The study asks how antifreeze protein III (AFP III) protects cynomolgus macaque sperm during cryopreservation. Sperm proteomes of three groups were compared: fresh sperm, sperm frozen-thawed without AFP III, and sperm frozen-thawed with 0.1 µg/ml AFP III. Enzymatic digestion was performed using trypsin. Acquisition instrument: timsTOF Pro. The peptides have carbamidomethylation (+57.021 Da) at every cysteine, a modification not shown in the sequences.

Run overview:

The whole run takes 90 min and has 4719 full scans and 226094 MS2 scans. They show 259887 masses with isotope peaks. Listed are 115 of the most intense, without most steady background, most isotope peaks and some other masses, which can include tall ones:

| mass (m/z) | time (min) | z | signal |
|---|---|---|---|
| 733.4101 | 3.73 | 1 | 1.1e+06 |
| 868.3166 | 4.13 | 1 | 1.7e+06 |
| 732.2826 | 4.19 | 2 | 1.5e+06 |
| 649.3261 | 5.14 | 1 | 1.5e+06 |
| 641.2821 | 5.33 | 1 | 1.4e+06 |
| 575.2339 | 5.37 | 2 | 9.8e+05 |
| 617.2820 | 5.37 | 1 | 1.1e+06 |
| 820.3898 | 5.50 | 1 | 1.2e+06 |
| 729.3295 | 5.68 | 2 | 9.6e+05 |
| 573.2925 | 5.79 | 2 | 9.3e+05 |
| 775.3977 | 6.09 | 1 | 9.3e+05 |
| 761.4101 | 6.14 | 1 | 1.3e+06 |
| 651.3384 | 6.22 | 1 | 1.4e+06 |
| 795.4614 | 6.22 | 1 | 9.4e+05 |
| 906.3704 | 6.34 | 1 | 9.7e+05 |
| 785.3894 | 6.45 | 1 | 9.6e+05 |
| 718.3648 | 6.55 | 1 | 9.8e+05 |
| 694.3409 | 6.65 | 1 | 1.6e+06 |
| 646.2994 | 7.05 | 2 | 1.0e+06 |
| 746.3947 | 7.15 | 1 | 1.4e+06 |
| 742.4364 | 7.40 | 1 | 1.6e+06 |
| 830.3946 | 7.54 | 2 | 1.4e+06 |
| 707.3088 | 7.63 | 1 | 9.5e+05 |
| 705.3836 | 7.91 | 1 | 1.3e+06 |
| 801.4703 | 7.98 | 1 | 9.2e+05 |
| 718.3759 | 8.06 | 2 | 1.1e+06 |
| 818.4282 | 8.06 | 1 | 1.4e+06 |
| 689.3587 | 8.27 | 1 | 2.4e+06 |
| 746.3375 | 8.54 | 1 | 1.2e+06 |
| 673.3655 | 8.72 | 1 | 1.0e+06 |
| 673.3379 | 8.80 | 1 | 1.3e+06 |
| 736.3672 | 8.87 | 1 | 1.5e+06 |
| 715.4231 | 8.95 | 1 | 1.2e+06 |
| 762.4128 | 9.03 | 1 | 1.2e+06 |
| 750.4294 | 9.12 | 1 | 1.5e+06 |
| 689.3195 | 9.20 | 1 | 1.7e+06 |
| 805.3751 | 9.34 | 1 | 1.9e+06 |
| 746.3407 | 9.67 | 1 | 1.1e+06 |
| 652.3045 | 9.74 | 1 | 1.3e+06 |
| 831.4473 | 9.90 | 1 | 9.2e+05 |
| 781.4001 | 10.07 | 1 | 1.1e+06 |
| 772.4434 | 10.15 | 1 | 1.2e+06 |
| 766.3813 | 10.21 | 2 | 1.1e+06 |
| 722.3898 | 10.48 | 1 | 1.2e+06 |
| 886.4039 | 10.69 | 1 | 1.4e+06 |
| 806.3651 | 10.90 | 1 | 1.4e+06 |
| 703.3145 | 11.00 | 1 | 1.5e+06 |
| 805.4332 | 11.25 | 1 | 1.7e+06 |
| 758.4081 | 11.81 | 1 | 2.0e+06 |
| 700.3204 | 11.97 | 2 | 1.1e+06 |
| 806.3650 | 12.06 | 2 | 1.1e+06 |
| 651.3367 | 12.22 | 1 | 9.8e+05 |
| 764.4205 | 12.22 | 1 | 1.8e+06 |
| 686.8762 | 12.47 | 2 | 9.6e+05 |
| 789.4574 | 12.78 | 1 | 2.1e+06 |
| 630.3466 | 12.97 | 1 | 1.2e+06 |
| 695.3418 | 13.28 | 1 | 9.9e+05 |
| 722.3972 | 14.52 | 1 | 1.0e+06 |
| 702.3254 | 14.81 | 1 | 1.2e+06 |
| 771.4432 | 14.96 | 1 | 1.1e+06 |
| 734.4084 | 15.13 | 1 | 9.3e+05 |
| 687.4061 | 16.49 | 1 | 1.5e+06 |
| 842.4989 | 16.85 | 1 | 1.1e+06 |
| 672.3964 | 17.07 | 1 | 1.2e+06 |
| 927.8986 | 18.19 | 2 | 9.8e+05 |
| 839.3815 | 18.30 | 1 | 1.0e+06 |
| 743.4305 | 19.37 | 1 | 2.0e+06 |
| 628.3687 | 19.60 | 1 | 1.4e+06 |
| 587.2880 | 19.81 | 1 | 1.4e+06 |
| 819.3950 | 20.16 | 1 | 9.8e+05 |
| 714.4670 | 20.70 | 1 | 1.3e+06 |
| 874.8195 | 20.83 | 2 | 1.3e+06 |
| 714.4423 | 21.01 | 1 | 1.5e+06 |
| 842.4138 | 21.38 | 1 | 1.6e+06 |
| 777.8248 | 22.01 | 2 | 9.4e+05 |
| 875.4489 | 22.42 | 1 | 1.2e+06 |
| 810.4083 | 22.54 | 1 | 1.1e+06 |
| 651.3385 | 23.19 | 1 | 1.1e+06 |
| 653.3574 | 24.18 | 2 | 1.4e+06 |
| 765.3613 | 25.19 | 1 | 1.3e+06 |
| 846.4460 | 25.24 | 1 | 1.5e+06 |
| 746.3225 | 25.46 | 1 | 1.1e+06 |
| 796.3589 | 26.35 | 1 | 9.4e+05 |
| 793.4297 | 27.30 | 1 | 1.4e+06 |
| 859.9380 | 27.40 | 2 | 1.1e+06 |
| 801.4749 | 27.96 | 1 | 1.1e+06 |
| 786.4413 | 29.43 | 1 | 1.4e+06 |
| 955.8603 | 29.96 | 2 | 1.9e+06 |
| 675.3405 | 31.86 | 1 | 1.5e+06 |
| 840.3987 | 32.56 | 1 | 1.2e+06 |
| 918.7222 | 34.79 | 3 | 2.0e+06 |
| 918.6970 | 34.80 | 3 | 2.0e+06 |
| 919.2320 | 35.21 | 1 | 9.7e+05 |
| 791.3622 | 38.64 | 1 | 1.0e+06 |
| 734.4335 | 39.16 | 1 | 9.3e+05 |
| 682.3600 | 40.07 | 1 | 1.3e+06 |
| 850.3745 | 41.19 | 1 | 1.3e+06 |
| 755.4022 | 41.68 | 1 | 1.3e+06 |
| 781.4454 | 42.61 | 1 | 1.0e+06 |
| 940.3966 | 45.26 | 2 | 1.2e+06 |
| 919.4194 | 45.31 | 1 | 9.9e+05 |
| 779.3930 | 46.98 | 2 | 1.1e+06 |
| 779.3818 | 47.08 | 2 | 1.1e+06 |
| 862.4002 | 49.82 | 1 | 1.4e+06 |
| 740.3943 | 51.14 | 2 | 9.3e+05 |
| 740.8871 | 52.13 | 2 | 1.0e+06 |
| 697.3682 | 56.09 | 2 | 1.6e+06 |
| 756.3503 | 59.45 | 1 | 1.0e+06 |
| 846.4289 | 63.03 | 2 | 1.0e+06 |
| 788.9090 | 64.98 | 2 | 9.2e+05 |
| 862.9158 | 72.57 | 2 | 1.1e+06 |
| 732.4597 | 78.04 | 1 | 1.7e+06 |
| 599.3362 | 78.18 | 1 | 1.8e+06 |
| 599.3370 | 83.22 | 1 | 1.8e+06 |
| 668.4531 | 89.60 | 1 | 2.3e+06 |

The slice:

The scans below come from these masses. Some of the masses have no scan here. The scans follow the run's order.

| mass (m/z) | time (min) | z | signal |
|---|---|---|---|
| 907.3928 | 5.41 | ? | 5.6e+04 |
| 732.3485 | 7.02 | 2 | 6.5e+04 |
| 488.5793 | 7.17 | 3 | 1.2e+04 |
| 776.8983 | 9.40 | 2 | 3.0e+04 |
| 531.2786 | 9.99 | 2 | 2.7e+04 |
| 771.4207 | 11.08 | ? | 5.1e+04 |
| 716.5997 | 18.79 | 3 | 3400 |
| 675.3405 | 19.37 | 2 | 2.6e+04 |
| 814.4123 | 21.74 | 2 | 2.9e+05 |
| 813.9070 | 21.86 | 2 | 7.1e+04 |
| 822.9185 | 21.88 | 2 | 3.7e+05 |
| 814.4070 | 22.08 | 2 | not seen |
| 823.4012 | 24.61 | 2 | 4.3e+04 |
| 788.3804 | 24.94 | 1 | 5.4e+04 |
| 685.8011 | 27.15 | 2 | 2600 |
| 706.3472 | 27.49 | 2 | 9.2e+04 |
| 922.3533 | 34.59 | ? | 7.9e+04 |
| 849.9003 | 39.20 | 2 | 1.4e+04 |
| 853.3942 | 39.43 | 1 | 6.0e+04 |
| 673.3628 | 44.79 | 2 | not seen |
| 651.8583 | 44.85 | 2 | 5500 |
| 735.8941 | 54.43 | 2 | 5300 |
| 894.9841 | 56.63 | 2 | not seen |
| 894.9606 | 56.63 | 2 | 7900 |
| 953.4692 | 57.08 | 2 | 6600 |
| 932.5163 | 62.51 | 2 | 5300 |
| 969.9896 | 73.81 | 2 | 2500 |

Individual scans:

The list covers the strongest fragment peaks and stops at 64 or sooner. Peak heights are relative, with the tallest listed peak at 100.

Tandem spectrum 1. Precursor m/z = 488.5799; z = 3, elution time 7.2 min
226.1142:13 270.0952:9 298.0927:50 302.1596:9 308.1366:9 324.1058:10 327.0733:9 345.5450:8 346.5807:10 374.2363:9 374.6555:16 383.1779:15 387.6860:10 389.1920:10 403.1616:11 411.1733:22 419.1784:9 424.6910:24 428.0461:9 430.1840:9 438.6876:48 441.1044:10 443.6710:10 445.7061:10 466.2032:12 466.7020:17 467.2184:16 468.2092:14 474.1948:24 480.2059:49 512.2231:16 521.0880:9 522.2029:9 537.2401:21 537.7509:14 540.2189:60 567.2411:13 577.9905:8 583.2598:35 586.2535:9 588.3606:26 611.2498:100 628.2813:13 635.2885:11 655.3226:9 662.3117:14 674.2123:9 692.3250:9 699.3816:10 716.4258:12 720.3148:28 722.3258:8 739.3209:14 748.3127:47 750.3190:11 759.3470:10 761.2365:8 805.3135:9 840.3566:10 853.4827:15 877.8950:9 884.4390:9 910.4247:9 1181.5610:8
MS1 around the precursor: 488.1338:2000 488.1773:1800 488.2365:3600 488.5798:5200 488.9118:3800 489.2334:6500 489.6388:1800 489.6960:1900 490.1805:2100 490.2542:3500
Candidates, best first: {"HCLEAHQTLLNK": "very strong, 99%"}
Fragment matches:
270.10  a_2
298.09  b_2
374.24  y_3
374.66  b_6^2
383.18  a_3
403.16  int. CLE
411.17  b_3
430.18  b_7-17^2
438.69  b_7^2
466.20  int. EAHQ
474.19  int. CLEA
480.21  b_8-18^2
512.22  a_4
522.20  b_4-18
537.24  b_9-17^2
540.22  b_4
583.26  a_5
588.36  y_5
611.25  b_5
655.32  y_11-17^2
716.43  y_6
720.31  a_6
748.31  b_6
853.48  y_7

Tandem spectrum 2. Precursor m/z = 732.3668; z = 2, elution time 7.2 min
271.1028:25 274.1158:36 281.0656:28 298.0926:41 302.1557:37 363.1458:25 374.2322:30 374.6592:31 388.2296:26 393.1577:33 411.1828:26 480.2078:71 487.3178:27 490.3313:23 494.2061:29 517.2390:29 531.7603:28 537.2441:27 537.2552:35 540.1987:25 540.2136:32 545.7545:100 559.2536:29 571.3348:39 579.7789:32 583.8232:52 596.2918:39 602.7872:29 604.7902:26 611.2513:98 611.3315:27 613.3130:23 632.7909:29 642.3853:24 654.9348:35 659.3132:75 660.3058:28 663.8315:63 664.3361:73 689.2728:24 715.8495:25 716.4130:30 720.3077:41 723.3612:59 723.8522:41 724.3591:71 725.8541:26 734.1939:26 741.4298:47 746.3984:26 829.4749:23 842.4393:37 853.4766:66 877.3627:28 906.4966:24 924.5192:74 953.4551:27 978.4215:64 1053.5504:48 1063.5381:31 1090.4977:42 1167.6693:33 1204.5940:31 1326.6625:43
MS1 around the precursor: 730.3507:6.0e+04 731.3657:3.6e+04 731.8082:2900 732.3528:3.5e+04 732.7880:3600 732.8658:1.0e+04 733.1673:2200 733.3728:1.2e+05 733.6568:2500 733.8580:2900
The same neutral mass as scan 1, in a different charge state and at about the same time. Recurring here: scan 1's b_2, b_4, b_5, b_6^2, y_3, y_6 and y_7.
Candidates, best first: {"HCLEAHQTLLNK": "very strong, 99%"}
Fragment matches:
274.12  int. CL
298.09  b_2
374.23  y_3
374.66  b_6^2
480.21  b_8-18^2
487.32  y_4
537.24  b_9-17^2
540.21  b_4
545.75  b_9^2
571.33  y_5-17
583.82  y_10^2
611.25  b_5
659.31  b_11^2
663.83  y_11^2
664.34  y_11^2+i
716.41  y_6
723.36  precursor-18^2
723.85  precursor-17^2
724.36  precursor-17^2+i
853.48  y_7
906.50  y_8-18
924.52  y_8
1053.55  y_9
1090.50  b_9
1326.66  y_11

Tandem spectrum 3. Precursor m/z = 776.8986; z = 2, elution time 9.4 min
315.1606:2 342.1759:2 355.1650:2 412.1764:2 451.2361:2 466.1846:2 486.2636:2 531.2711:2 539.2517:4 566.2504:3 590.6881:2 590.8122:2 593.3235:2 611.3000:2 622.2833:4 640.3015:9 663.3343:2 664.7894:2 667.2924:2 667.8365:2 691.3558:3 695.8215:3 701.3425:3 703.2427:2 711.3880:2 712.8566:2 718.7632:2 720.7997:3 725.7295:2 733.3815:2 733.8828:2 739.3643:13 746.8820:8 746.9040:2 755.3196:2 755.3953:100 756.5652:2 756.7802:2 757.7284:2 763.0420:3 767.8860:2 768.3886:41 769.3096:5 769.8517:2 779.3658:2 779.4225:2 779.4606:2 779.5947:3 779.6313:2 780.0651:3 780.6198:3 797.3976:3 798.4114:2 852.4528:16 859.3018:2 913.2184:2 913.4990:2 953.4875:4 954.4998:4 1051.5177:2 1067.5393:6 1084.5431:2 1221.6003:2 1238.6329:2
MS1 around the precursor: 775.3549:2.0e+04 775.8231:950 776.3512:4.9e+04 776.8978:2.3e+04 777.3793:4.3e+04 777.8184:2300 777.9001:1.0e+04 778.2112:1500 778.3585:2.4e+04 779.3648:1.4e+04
Candidates, best first: {"KGEK(carb)NTIVTSYNR": "moderate, 80%", "K(carb)GEKNTIVTSYNR": "very weak, 10%"}
Fragment matches for the first candidate:
315.16  b_3
342.18  b_6-18^2
486.26  b_4
539.25  y_4
611.30  y_10-17^2
622.28  y_5-18
640.30  y_5
701.34  b_6
712.86  y_12^2
739.36  y_6
767.89  precursor-18^2
768.39  precursor-17^2
797.40  b_7-17
852.45  y_7
913.50  b_8
953.49  y_8
1067.54  y_9
1084.54  b_10-17
1221.60  y_10-17
1238.63  y_10

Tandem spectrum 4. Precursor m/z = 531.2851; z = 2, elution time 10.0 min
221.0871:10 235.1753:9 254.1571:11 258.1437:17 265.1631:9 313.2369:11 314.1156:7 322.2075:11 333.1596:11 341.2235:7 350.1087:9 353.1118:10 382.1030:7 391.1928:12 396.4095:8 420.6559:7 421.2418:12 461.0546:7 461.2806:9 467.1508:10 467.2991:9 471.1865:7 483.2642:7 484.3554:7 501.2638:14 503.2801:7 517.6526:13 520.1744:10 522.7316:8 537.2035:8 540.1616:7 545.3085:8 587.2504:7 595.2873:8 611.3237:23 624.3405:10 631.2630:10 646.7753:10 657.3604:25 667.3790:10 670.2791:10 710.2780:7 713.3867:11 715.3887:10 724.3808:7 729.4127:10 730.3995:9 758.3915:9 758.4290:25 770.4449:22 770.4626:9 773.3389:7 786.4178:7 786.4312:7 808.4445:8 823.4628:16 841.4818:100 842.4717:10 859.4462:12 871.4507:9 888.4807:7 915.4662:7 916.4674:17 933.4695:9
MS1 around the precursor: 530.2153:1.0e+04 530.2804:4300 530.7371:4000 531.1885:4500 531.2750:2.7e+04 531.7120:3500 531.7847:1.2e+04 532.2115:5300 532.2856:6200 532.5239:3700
Candidates, best first: {"GYALRPQEK": "very strong, 99%"}
Fragment matches:
221.09  b_2
258.14  y_2-18
421.24  y_7^2
501.26  y_4
657.36  y_5
758.43  a_7
770.44  y_6
786.43  b_7
823.46  y_7-18
841.48  y_7
915.47  b_8

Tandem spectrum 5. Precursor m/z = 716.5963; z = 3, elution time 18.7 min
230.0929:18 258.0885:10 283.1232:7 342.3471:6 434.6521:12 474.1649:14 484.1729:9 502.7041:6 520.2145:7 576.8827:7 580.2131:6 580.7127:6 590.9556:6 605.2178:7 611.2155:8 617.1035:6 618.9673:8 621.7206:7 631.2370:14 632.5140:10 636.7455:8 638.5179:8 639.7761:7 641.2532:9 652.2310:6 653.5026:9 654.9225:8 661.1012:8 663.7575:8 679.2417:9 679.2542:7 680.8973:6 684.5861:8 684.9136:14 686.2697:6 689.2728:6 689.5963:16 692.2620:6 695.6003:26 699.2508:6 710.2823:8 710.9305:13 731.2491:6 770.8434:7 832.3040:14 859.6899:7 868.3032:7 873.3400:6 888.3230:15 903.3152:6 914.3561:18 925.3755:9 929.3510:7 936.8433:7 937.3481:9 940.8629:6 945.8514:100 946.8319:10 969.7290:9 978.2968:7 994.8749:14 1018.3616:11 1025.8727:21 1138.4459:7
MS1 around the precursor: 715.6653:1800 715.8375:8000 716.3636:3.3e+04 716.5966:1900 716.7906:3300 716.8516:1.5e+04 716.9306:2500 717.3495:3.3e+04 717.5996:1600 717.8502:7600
Candidates, best first: {"PCPDTCHSGFTGM(ox)FCSDR": "moderate, 70%"}
Fragment matches:
230.09  a_2
258.09  b_2
434.65  b_7^2
474.16  int. CPDT
580.21  b_10^2
580.71  b_10^2+i
611.22  int. PDTCH
621.72  b_11-18^2
710.93  precursor-17^3
731.25  b_6
868.30  b_7
888.32  y_7
925.38  y_8-64
936.84  y_16-18^2
937.35  y_16-17^2
945.85  y_16^2
1025.87  y_17^2

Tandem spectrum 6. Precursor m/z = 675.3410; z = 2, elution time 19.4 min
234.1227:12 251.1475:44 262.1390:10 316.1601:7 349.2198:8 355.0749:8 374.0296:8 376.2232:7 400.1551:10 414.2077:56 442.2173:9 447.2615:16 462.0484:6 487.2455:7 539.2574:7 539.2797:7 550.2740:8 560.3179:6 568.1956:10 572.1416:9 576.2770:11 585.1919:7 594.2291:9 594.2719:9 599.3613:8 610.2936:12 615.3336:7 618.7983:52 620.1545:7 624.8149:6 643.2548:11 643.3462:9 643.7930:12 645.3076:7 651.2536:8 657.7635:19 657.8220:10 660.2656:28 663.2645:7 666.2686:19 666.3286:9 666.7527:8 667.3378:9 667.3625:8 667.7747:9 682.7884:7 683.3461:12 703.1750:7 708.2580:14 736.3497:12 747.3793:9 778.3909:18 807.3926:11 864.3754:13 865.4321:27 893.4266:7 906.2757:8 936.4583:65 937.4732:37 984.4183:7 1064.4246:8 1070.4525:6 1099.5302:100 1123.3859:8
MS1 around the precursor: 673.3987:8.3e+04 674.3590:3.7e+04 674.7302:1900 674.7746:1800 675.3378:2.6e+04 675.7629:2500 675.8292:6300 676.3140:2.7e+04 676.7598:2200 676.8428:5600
Candidates, best first: {"LHYASYEPTIR": "very strong, 99%"}
Fragment matches:
251.15  b_2
414.21  b_3
550.27  y_9^2
615.33  y_5
618.80  y_10^2
666.33  precursor-18^2
864.38  b_7
865.43  y_7
936.46  y_8
1099.53  y_9

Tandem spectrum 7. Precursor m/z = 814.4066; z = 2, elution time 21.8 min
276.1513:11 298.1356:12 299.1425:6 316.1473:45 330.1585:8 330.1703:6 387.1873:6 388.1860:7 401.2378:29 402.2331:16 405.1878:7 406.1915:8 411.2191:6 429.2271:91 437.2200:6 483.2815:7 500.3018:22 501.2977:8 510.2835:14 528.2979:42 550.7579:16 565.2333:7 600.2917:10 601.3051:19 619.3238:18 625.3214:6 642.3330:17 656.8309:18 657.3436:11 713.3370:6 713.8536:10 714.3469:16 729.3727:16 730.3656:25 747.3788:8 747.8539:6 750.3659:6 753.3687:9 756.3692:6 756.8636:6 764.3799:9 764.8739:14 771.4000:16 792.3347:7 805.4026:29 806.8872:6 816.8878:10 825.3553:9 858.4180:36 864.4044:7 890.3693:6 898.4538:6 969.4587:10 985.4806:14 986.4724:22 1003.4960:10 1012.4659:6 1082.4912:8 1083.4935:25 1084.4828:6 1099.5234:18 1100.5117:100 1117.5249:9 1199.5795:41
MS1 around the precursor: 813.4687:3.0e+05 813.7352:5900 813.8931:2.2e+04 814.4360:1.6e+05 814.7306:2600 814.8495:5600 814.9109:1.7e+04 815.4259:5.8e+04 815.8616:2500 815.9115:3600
Candidates, best first: {"VTDLVNQQ(-nh3)QTLEEK": "very weak, 30%", "VTDLVN(-nh3)QQQTLEEK": "very weak, 30%", "VTDLVNQQQ(-nh3)TLEEK": "very weak, 5%"}
Fragment matches for the first candidate:
276.15  y_2
298.14  b_3-18
316.15  b_3
387.19  y_3-18
401.24  a_4
405.19  y_3
411.22  b_4-18
429.23  b_4
500.30  a_5
510.28  b_5-18
528.30  b_5
550.76  y_9^2
600.29  y_10^2
601.31  y_5-18
619.32  y_5
625.32  b_6-17
642.33  b_6
656.83  y_11^2
714.35  y_12^2
729.37  y_6-18
730.37  y_6-17
747.38  y_6
753.37  b_7-17
756.37  y_13-17^2
764.87  y_13^2
805.40  precursor-18^2
858.42  y_7
864.40  b_8-17
986.47  y_8
1082.49  y_9-18
1083.49  y_9-17
1100.51  y_9
1199.58  y_10

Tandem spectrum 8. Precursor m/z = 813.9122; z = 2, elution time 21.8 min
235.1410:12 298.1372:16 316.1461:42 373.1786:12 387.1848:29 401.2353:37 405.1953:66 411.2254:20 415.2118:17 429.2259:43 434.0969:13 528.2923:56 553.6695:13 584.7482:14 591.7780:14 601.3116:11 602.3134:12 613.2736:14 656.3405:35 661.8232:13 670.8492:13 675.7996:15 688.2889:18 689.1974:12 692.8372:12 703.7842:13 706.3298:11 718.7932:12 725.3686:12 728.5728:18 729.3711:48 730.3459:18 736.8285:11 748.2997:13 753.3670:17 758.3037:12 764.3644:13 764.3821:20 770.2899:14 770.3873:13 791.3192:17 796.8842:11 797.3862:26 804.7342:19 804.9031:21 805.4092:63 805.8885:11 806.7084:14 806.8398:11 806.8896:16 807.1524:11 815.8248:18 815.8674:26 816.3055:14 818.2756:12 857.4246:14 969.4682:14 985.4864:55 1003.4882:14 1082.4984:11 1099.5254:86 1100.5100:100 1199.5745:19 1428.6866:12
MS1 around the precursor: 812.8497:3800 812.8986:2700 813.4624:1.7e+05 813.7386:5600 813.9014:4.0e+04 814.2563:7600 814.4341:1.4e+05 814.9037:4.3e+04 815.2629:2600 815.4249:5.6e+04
Candidates, best first: {"VTDLVNQQQT(-h2o)LEEK": "moderate, 65%", "VTDLVNQQQTLE(-h2o)EK": "very weak, 10%", "VTDLVNQQQTLEE(-h2o)K": "very weak, 10%"}
Fragment matches for the first candidate:
298.14  b_3-18
316.15  b_3
387.18  y_3-18
401.24  a_4
405.20  y_3
411.23  b_4-18
429.23  b_4
528.29  b_5
601.31  y_5
656.34  y_11^2
729.37  y_6
753.37  b_7-17
764.38  y_13^2
770.39  b_7
804.90  precursor-18^2
805.41  precursor-17^2
857.42  y_7
985.49  y_8
1082.50  y_9-17
1099.53  y_9

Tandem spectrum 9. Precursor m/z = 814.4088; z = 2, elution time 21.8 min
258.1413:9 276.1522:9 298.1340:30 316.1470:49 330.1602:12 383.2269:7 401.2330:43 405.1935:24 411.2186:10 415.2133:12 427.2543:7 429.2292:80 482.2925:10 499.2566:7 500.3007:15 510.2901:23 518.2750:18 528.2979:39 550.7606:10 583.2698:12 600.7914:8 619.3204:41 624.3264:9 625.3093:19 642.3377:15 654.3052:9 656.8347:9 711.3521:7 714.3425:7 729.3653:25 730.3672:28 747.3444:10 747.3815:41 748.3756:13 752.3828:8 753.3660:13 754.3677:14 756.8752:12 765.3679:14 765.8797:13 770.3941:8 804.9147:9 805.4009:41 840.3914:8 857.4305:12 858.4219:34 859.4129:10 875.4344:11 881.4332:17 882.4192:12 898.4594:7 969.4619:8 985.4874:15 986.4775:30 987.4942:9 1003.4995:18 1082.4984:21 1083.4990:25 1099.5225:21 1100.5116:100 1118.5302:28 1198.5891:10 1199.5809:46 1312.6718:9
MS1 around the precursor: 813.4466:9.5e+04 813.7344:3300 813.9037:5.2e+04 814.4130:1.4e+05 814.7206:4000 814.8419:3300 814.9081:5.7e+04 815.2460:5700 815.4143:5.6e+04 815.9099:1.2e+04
Candidates, best first: {"VTDLVN(-nh3)QQQTLEEK": "weak, 60%", "VTDLVNQQ(-nh3)QTLEEK": "very weak, 10%", "VTDLVNQ(-nh3)QQTLEEK": "very weak, 5%"}
Fragment matches for the first candidate:
258.14  y_2-18
276.15  y_2
298.13  b_3-18
316.15  b_3
330.16  int. TDL
401.23  a_4
405.19  y_3
411.22  b_4-18
429.23  b_4
500.30  a_5
510.29  b_5-18
518.28  y_4
528.30  b_5
550.76  y_9^2
619.32  y_5
625.31  b_6
656.83  y_11^2
714.34  y_12^2
729.37  y_6-18
730.37  y_6-17
747.38  y_6
753.37  b_7
805.40  precursor-18^2
857.43  y_7-18
858.42  y_7-17
875.43  y_7
881.43  b_8
985.49  y_8-18
986.48  y_8-17
1003.50  y_8
1082.50  y_9-18
1083.50  y_9-17
1100.51  y_9
1199.58  y_10
1312.67  y_11

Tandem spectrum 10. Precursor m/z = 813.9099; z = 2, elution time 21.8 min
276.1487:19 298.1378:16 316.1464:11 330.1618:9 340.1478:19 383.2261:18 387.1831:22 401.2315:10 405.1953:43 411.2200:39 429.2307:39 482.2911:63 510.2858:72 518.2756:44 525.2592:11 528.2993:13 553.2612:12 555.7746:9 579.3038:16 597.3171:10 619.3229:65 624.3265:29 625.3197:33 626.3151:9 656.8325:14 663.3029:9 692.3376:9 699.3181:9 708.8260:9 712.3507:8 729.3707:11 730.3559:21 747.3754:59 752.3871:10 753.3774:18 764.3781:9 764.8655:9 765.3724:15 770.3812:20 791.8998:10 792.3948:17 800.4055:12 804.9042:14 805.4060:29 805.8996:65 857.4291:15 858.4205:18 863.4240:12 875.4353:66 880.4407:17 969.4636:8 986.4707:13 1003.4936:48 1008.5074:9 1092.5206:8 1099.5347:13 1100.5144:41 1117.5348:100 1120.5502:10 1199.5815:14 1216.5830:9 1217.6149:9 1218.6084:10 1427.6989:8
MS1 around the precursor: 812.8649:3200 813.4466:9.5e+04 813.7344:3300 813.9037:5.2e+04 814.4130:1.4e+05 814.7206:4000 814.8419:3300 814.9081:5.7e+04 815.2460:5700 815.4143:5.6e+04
Candidates, best first: not identified

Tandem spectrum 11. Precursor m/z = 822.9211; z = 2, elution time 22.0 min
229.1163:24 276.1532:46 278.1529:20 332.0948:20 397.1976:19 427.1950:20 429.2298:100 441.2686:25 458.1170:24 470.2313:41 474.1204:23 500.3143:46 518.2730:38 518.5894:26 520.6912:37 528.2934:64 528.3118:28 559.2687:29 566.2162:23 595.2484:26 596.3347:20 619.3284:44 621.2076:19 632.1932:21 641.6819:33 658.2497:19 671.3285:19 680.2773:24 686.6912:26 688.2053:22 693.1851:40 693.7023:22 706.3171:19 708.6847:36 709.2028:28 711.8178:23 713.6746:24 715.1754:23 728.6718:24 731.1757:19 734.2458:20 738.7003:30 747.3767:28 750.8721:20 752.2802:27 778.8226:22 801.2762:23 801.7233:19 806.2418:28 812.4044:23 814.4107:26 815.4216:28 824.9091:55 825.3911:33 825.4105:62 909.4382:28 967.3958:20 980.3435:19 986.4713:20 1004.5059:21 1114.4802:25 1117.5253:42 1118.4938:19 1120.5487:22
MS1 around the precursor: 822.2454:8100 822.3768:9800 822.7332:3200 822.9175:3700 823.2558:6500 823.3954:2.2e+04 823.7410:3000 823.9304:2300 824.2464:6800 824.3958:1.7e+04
Candidates, best first: {"VTDLVNQQQTLEEK": "strong, 90%"}
Fragment matches:
276.15  y_2
429.23  b_4
518.27  y_4
528.31  b_5
559.27  y_9^2
619.33  y_5
747.38  y_6
814.41  precursor-17^2
986.47  y_8-17
1117.53  y_9

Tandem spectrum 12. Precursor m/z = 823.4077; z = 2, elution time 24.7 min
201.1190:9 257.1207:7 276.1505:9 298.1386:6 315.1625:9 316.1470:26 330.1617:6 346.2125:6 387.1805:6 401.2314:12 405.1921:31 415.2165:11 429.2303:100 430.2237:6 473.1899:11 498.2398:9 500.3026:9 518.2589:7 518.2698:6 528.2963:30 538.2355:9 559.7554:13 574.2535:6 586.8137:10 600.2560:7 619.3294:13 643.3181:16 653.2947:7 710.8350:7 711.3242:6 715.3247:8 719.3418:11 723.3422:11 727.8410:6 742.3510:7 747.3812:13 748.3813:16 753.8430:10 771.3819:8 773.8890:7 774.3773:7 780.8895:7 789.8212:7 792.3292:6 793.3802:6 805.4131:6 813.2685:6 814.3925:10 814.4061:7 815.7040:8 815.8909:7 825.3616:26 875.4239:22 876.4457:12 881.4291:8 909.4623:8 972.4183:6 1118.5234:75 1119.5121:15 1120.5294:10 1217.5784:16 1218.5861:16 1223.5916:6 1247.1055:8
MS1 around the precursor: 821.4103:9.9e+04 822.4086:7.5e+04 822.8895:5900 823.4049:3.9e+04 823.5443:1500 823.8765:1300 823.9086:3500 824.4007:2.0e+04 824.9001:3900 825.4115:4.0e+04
Compared with scan 11, this peptide measures about 0.97 Da heavier. Shared peaks include that scan's b_4, y_2, y_4, y_5 and y_6. Moved by the same mass, divided by the ion's charge: scan 11's y_9 to 1118.52, y_9^2 to 559.76.
Candidates, best first: {"VTDLVN(deam)QQQTLEEK": "moderate, 70%", "VTDLVNQ(deam)QQTLEEK": "very weak, 25%"}
Fragment matches for the first candidate:
201.12  b_2
257.12  int. QQ
276.15  y_2
298.14  b_3-18
316.15  b_3
330.16  int. TDL
387.18  y_3-18
405.19  y_3
429.23  b_4
500.30  a_5
518.27  y_4
528.30  b_5
559.76  y_9^2
619.33  y_5
643.32  b_6
723.34  y_12^2
747.38  y_6
771.38  b_7
773.89  y_13^2
814.41  precursor-18^2
875.42  y_7
881.43  b_8-18
1118.52  y_9
1217.58  y_10
1218.59  y_10+i
1223.59  b_11-18

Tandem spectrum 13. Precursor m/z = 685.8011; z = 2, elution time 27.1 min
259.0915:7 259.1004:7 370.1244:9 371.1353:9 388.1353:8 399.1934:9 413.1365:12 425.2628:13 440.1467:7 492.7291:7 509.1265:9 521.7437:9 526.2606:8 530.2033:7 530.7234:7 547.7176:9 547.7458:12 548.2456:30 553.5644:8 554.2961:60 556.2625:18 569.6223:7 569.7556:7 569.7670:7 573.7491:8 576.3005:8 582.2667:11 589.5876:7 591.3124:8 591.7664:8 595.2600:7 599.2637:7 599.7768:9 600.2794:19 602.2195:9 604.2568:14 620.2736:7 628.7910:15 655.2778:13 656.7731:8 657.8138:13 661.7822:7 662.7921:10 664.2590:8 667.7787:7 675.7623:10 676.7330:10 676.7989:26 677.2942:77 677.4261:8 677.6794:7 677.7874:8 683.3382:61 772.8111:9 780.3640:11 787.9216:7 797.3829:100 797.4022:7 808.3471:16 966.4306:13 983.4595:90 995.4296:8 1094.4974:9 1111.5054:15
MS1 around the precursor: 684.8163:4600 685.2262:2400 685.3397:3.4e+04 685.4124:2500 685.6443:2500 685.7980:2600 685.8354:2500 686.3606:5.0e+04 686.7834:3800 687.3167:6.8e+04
Candidates, best first: {"DGSQWNEEHLR": "very strong, 99%"}
Fragment matches:
259.09  int. EE
399.19  y_6^2
425.26  y_3
547.75  y_8-17^2
554.30  y_4
556.26  y_8^2
599.78  y_9^2
676.80  precursor-18^2
677.29  precursor-17^2
683.34  y_5
780.36  y_6-17
797.38  y_6
966.43  y_7-17
983.46  y_7
1094.50  y_8-17
1111.51  y_8

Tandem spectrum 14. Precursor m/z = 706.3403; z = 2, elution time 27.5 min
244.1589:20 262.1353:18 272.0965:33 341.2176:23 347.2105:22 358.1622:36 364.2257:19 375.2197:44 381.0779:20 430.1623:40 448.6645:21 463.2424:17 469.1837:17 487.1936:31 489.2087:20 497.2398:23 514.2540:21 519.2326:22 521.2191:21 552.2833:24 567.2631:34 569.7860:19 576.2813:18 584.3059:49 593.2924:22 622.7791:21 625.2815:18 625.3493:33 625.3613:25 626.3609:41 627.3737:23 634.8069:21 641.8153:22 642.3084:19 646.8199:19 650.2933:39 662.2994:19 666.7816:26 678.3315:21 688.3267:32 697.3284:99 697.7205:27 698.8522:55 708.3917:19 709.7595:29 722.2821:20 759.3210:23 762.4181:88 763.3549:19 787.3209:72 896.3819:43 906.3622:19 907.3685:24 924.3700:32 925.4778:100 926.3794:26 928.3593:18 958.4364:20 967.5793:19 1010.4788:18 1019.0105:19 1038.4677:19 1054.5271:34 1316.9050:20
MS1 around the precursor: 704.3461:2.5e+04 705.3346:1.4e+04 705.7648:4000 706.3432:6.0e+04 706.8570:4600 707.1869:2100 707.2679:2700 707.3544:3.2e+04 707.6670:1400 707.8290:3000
Candidates, best first: {"EDLEYHHLLDK": "very strong, 99%"}
Fragment matches:
262.14  y_2
358.16  b_3
375.22  y_3
463.24  y_7^2
469.18  b_4-18
487.19  b_4
519.23  b_8^2
521.22  int. DLEY
584.31  y_9^2
625.36  y_5
641.82  y_10^2
697.33  precursor-18^2
759.32  a_6
762.42  y_6
787.32  b_6
896.38  a_7
906.36  b_7-18
924.37  b_7
925.48  y_7
1054.53  y_8

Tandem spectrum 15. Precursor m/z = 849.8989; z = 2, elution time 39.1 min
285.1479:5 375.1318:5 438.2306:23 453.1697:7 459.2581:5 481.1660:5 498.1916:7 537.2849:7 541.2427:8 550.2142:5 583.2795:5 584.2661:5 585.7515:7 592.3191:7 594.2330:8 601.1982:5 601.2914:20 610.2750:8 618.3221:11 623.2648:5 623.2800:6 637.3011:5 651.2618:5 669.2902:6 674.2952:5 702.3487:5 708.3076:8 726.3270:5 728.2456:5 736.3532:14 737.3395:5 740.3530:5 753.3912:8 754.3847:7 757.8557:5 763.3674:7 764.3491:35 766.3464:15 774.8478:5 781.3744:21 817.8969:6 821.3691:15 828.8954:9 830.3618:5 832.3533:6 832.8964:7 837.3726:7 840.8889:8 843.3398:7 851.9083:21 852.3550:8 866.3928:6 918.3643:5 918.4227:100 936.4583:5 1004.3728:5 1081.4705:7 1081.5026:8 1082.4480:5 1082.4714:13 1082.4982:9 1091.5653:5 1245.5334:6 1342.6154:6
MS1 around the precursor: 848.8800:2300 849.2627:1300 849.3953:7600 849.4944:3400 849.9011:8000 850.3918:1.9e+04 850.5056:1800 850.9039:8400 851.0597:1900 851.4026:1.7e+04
Candidates, best first: {"GLIGNYYPGPGNYGEK": "strong, 90%"}
Fragment matches:
438.23  b_5-17
498.19  int. GNYY
541.24  y_10^2
601.29  b_6-17
610.28  y_5
618.32  b_6
708.31  y_13^2
763.37  b_7-18
764.35  y_7
781.37  b_7
821.37  y_8
840.89  precursor-18^2
918.42  y_9
1081.47  y_10

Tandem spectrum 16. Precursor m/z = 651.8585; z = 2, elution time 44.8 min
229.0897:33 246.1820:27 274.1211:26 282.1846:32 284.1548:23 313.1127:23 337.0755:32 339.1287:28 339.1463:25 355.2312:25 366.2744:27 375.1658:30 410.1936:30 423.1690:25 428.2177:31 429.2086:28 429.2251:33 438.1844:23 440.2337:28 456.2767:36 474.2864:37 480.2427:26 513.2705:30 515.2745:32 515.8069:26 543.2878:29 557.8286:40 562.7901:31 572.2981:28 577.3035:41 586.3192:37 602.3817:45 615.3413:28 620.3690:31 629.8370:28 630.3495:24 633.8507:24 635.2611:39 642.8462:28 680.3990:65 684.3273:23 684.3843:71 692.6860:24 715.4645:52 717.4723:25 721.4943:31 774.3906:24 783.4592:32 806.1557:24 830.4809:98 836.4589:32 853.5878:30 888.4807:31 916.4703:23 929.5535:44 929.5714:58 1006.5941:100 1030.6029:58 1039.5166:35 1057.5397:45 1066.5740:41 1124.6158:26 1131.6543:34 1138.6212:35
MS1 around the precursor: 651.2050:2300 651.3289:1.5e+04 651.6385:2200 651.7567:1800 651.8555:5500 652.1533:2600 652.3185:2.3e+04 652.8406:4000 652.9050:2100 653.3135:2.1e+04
Candidates, best first: {"GNTTVDIKDLVK": "very strong, 99%"}
Fragment matches:
246.18  y_2
456.28  y_4-18
474.29  y_4
515.81  y_9^2
602.38  y_5
642.85  precursor-18^2
715.46  y_6
830.48  y_7
929.57  y_8
1030.60  y_9
1039.52  b_10-18
1057.54  b_10
1131.65  y_10

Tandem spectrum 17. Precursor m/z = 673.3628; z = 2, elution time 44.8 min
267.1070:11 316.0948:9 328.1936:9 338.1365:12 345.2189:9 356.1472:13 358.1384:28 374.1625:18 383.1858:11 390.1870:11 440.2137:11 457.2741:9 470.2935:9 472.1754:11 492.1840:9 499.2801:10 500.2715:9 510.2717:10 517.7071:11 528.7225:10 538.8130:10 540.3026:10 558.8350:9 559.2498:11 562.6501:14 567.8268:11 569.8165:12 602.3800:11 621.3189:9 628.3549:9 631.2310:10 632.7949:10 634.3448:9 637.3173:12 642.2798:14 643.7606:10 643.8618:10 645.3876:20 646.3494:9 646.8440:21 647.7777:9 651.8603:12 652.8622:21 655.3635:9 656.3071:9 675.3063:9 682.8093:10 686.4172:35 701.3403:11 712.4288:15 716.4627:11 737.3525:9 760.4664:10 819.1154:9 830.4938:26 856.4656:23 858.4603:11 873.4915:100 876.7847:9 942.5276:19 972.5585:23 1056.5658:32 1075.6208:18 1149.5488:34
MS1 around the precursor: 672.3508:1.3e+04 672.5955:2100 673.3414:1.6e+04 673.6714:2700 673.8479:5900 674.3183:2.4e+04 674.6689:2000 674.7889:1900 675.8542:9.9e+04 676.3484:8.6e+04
Candidates, best first: {"GNTTVDIK(carb)DLVK": "very weak, 20%", "GNTTVDIKDLVK(carb)": "very weak, 15%"}
Fragment matches for the first candidate:
356.15  b_4-18
374.16  b_4
499.28  int. VDIK(carb)
628.35  y_5-17
645.39  y_5
701.34  b_7
856.47  y_7-17
873.49  y_7
972.56  y_8
1056.57  y_9-17

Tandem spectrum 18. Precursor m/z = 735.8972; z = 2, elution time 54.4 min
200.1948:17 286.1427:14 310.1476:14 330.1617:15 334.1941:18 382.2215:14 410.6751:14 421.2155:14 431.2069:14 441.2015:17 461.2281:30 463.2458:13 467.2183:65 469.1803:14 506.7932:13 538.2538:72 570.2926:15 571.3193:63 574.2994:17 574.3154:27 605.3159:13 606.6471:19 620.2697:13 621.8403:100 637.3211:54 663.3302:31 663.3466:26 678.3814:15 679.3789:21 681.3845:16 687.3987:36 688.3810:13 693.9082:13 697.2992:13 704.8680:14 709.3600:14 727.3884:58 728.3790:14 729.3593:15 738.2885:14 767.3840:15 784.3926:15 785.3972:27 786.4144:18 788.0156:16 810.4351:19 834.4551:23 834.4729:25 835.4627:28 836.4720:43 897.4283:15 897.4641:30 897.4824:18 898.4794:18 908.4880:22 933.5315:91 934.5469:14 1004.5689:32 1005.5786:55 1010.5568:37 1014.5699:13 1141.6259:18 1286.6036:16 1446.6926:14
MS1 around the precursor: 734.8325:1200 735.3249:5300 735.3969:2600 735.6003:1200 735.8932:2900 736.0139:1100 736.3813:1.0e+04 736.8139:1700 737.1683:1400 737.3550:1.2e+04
Candidates, best first: {"DLTHAVFILENAK": "very strong, 99%"}
Fragment matches:
310.15  int. THA
330.16  b_3
461.23  y_4
467.22  b_4
538.25  b_5
571.32  y_10^2
574.32  y_5
621.84  y_11^2
637.32  b_6
678.38  y_12^2
687.40  y_6
727.39  precursor-17^2
784.39  b_7
834.47  y_7
897.48  b_8
898.48  b_8+i
933.53  y_8
1004.57  y_9
1010.56  b_9
1141.63  y_10

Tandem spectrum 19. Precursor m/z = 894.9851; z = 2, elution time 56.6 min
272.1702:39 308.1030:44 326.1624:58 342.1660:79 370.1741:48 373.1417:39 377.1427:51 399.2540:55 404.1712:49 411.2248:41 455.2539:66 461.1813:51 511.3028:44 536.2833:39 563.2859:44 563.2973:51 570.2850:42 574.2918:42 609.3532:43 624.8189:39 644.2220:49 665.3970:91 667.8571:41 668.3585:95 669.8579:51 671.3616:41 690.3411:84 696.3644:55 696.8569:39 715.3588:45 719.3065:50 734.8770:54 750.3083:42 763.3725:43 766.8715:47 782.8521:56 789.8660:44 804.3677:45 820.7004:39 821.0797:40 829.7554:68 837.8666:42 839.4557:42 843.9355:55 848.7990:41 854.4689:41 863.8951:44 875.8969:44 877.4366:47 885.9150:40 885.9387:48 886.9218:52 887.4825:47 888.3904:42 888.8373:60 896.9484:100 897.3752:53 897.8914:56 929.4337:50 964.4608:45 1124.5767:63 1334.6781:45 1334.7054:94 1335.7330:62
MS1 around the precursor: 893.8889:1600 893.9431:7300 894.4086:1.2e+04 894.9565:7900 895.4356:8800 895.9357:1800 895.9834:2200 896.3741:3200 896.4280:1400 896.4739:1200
Candidates, best first: unassigned

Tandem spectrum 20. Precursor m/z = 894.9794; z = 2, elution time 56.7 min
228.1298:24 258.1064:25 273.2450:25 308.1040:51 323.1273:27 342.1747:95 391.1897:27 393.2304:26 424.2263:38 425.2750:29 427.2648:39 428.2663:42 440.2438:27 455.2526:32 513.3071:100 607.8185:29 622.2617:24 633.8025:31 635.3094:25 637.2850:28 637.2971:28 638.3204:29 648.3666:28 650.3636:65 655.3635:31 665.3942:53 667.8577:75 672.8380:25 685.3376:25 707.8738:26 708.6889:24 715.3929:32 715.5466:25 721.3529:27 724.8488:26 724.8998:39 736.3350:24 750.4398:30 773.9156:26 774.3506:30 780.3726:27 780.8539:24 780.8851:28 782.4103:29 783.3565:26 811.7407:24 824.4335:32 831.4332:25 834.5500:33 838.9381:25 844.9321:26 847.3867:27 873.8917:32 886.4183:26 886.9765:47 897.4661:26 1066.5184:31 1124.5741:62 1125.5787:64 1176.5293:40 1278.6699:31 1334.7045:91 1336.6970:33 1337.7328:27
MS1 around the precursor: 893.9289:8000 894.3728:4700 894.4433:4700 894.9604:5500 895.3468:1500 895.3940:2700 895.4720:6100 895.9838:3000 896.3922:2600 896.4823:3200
Candidates, best first: {"LNNLPLPDYVHPQLR": "moderate, 80%"}
Fragment matches:
228.13  b_2
342.17  b_3
455.25  b_4
513.31  y_4
648.37  b_6-17
650.36  y_5
665.39  b_6
667.86  y_11^2
715.39  y_12-18^2
1124.57  y_9
1125.58  y_9+i
1334.70  y_11

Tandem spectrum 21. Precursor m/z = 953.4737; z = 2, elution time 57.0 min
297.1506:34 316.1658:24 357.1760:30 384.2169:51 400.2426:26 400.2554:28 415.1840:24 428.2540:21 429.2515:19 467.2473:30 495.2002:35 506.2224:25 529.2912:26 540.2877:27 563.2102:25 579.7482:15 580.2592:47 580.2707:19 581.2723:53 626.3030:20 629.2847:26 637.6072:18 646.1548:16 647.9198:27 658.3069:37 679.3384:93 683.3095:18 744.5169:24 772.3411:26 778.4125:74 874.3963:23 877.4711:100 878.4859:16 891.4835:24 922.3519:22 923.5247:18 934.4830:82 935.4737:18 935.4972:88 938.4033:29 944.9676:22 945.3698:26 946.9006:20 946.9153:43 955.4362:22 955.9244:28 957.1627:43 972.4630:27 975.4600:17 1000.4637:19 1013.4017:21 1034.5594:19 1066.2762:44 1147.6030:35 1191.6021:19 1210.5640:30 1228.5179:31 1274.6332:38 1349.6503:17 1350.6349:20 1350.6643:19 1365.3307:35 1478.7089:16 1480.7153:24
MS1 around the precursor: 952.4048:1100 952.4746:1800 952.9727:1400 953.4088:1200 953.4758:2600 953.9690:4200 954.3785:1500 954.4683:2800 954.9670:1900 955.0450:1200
Candidates, best first: {"SLNLESDNVGVVVFGNDK": "strong, 90%"}
Fragment matches:
297.15  b_3-18
357.18  int. NLE
400.26  a_4
428.25  b_4
580.27  y_5
626.30  b_6-18
679.34  y_6
778.41  y_7
877.47  y_8
934.48  y_9
944.97  precursor-17^2
955.44  b_9-17
972.46  b_9
1147.60  y_11
1349.65  y_13
1350.66  y_13+i
1478.71  y_14

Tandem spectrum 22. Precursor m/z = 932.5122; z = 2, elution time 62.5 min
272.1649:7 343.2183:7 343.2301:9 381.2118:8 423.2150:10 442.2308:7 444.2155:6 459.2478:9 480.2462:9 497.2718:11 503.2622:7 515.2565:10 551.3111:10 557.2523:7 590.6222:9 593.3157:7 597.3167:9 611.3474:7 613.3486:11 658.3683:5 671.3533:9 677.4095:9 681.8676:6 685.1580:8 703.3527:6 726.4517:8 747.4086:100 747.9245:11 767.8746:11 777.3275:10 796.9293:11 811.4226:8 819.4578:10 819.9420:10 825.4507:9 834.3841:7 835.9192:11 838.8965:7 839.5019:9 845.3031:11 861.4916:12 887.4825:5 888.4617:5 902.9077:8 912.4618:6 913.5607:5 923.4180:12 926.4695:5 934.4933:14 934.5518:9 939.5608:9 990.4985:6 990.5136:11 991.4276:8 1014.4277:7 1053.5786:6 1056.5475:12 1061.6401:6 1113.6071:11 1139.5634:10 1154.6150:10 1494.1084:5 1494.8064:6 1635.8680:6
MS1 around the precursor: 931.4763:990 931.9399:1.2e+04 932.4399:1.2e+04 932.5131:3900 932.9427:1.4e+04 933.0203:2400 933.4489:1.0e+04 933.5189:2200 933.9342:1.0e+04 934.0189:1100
Candidates, best first: {"ISAVPELTDVNTGKPIPL": "moderate, 75%"}
Fragment matches:
272.16  b_3
597.32  b_6
747.41  y_14^2
796.93  y_15^2
839.50  y_8
926.47  b_9
1053.58  y_10
1139.56  b_11
1154.62  y_11
1635.87  b_16

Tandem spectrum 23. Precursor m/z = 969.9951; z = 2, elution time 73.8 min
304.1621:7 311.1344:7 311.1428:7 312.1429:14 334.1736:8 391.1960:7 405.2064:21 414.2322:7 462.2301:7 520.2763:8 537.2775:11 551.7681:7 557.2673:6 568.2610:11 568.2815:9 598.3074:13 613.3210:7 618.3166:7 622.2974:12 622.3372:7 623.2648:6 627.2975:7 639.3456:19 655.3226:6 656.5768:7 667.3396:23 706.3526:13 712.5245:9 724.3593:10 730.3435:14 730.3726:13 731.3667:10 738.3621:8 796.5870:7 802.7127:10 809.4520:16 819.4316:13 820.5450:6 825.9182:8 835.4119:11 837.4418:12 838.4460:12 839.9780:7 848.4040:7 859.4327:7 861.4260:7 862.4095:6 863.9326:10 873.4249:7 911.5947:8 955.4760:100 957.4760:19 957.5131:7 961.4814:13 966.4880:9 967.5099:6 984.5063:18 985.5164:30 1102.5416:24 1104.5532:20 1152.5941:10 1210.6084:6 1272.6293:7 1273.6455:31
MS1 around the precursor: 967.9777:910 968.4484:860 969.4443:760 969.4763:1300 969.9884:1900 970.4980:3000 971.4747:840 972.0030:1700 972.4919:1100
Candidates, best first: {"FYLSGVGLFPQPLDTER": "very strong, 99%"}
Fragment matches:
304.16  y_2
311.13  b_2
405.21  y_3
551.77  y_9^2
639.35  a_6
667.34  b_6
706.35  b_7-18
724.36  b_7
730.37  y_6
809.45  a_8
819.43  b_8-18
837.44  b_8
838.45  b_8+i
955.48  y_8
961.48  precursor-17^2
966.49  b_9-18
984.51  b_9
1102.54  y_9
1272.63  y_11

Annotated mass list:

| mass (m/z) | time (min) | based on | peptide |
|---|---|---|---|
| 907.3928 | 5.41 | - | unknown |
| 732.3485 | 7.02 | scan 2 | HCLEAHQTLLNK |
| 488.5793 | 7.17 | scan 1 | HCLEAHQTLLNK |
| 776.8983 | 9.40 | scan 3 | KGEK(carb)NTIVTSYNR (site uncertain) |
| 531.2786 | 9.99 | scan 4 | GYALRPQEK |
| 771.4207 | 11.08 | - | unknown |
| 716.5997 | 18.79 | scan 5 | PCPDTCHSGFTGM(ox)FCSDR (uncertain) |
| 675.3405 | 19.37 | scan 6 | LHYASYEPTIR |
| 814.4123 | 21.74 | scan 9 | VTDLVN(-nh3)QQQTLEEK (uncertain) |
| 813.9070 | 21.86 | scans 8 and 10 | VTDLVNQQQT(-h2o)LEEK (site uncertain) |
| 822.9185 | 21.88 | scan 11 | VTDLVNQQQTLEEK |
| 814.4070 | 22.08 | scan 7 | VTDLVNQQ(-nh3)QTLEEK (only a guess) |
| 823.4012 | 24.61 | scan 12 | VTDLVN(deam)QQQTLEEK (site uncertain) |
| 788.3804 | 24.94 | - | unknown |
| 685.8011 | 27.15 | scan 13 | DGSQWNEEHLR |
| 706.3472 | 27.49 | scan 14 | EDLEYHHLLDK |
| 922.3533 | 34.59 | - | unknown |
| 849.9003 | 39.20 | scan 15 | GLIGNYYPGPGNYGEK |
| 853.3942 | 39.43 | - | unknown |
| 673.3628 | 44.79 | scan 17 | GNTTVDIK(carb)DLVK (only a guess) |
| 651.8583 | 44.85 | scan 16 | GNTTVDIKDLVK |
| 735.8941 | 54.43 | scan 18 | DLTHAVFILENAK |
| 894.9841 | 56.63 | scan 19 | unknown |
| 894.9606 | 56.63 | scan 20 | LNNLPLPDYVHPQLR (uncertain) |
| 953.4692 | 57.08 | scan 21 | SLNLESDNVGVVVFGNDK |
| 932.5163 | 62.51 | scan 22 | ISAVPELTDVNTGKPIPL (uncertain) |
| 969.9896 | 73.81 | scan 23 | FYLSGVGLFPQPLDTER |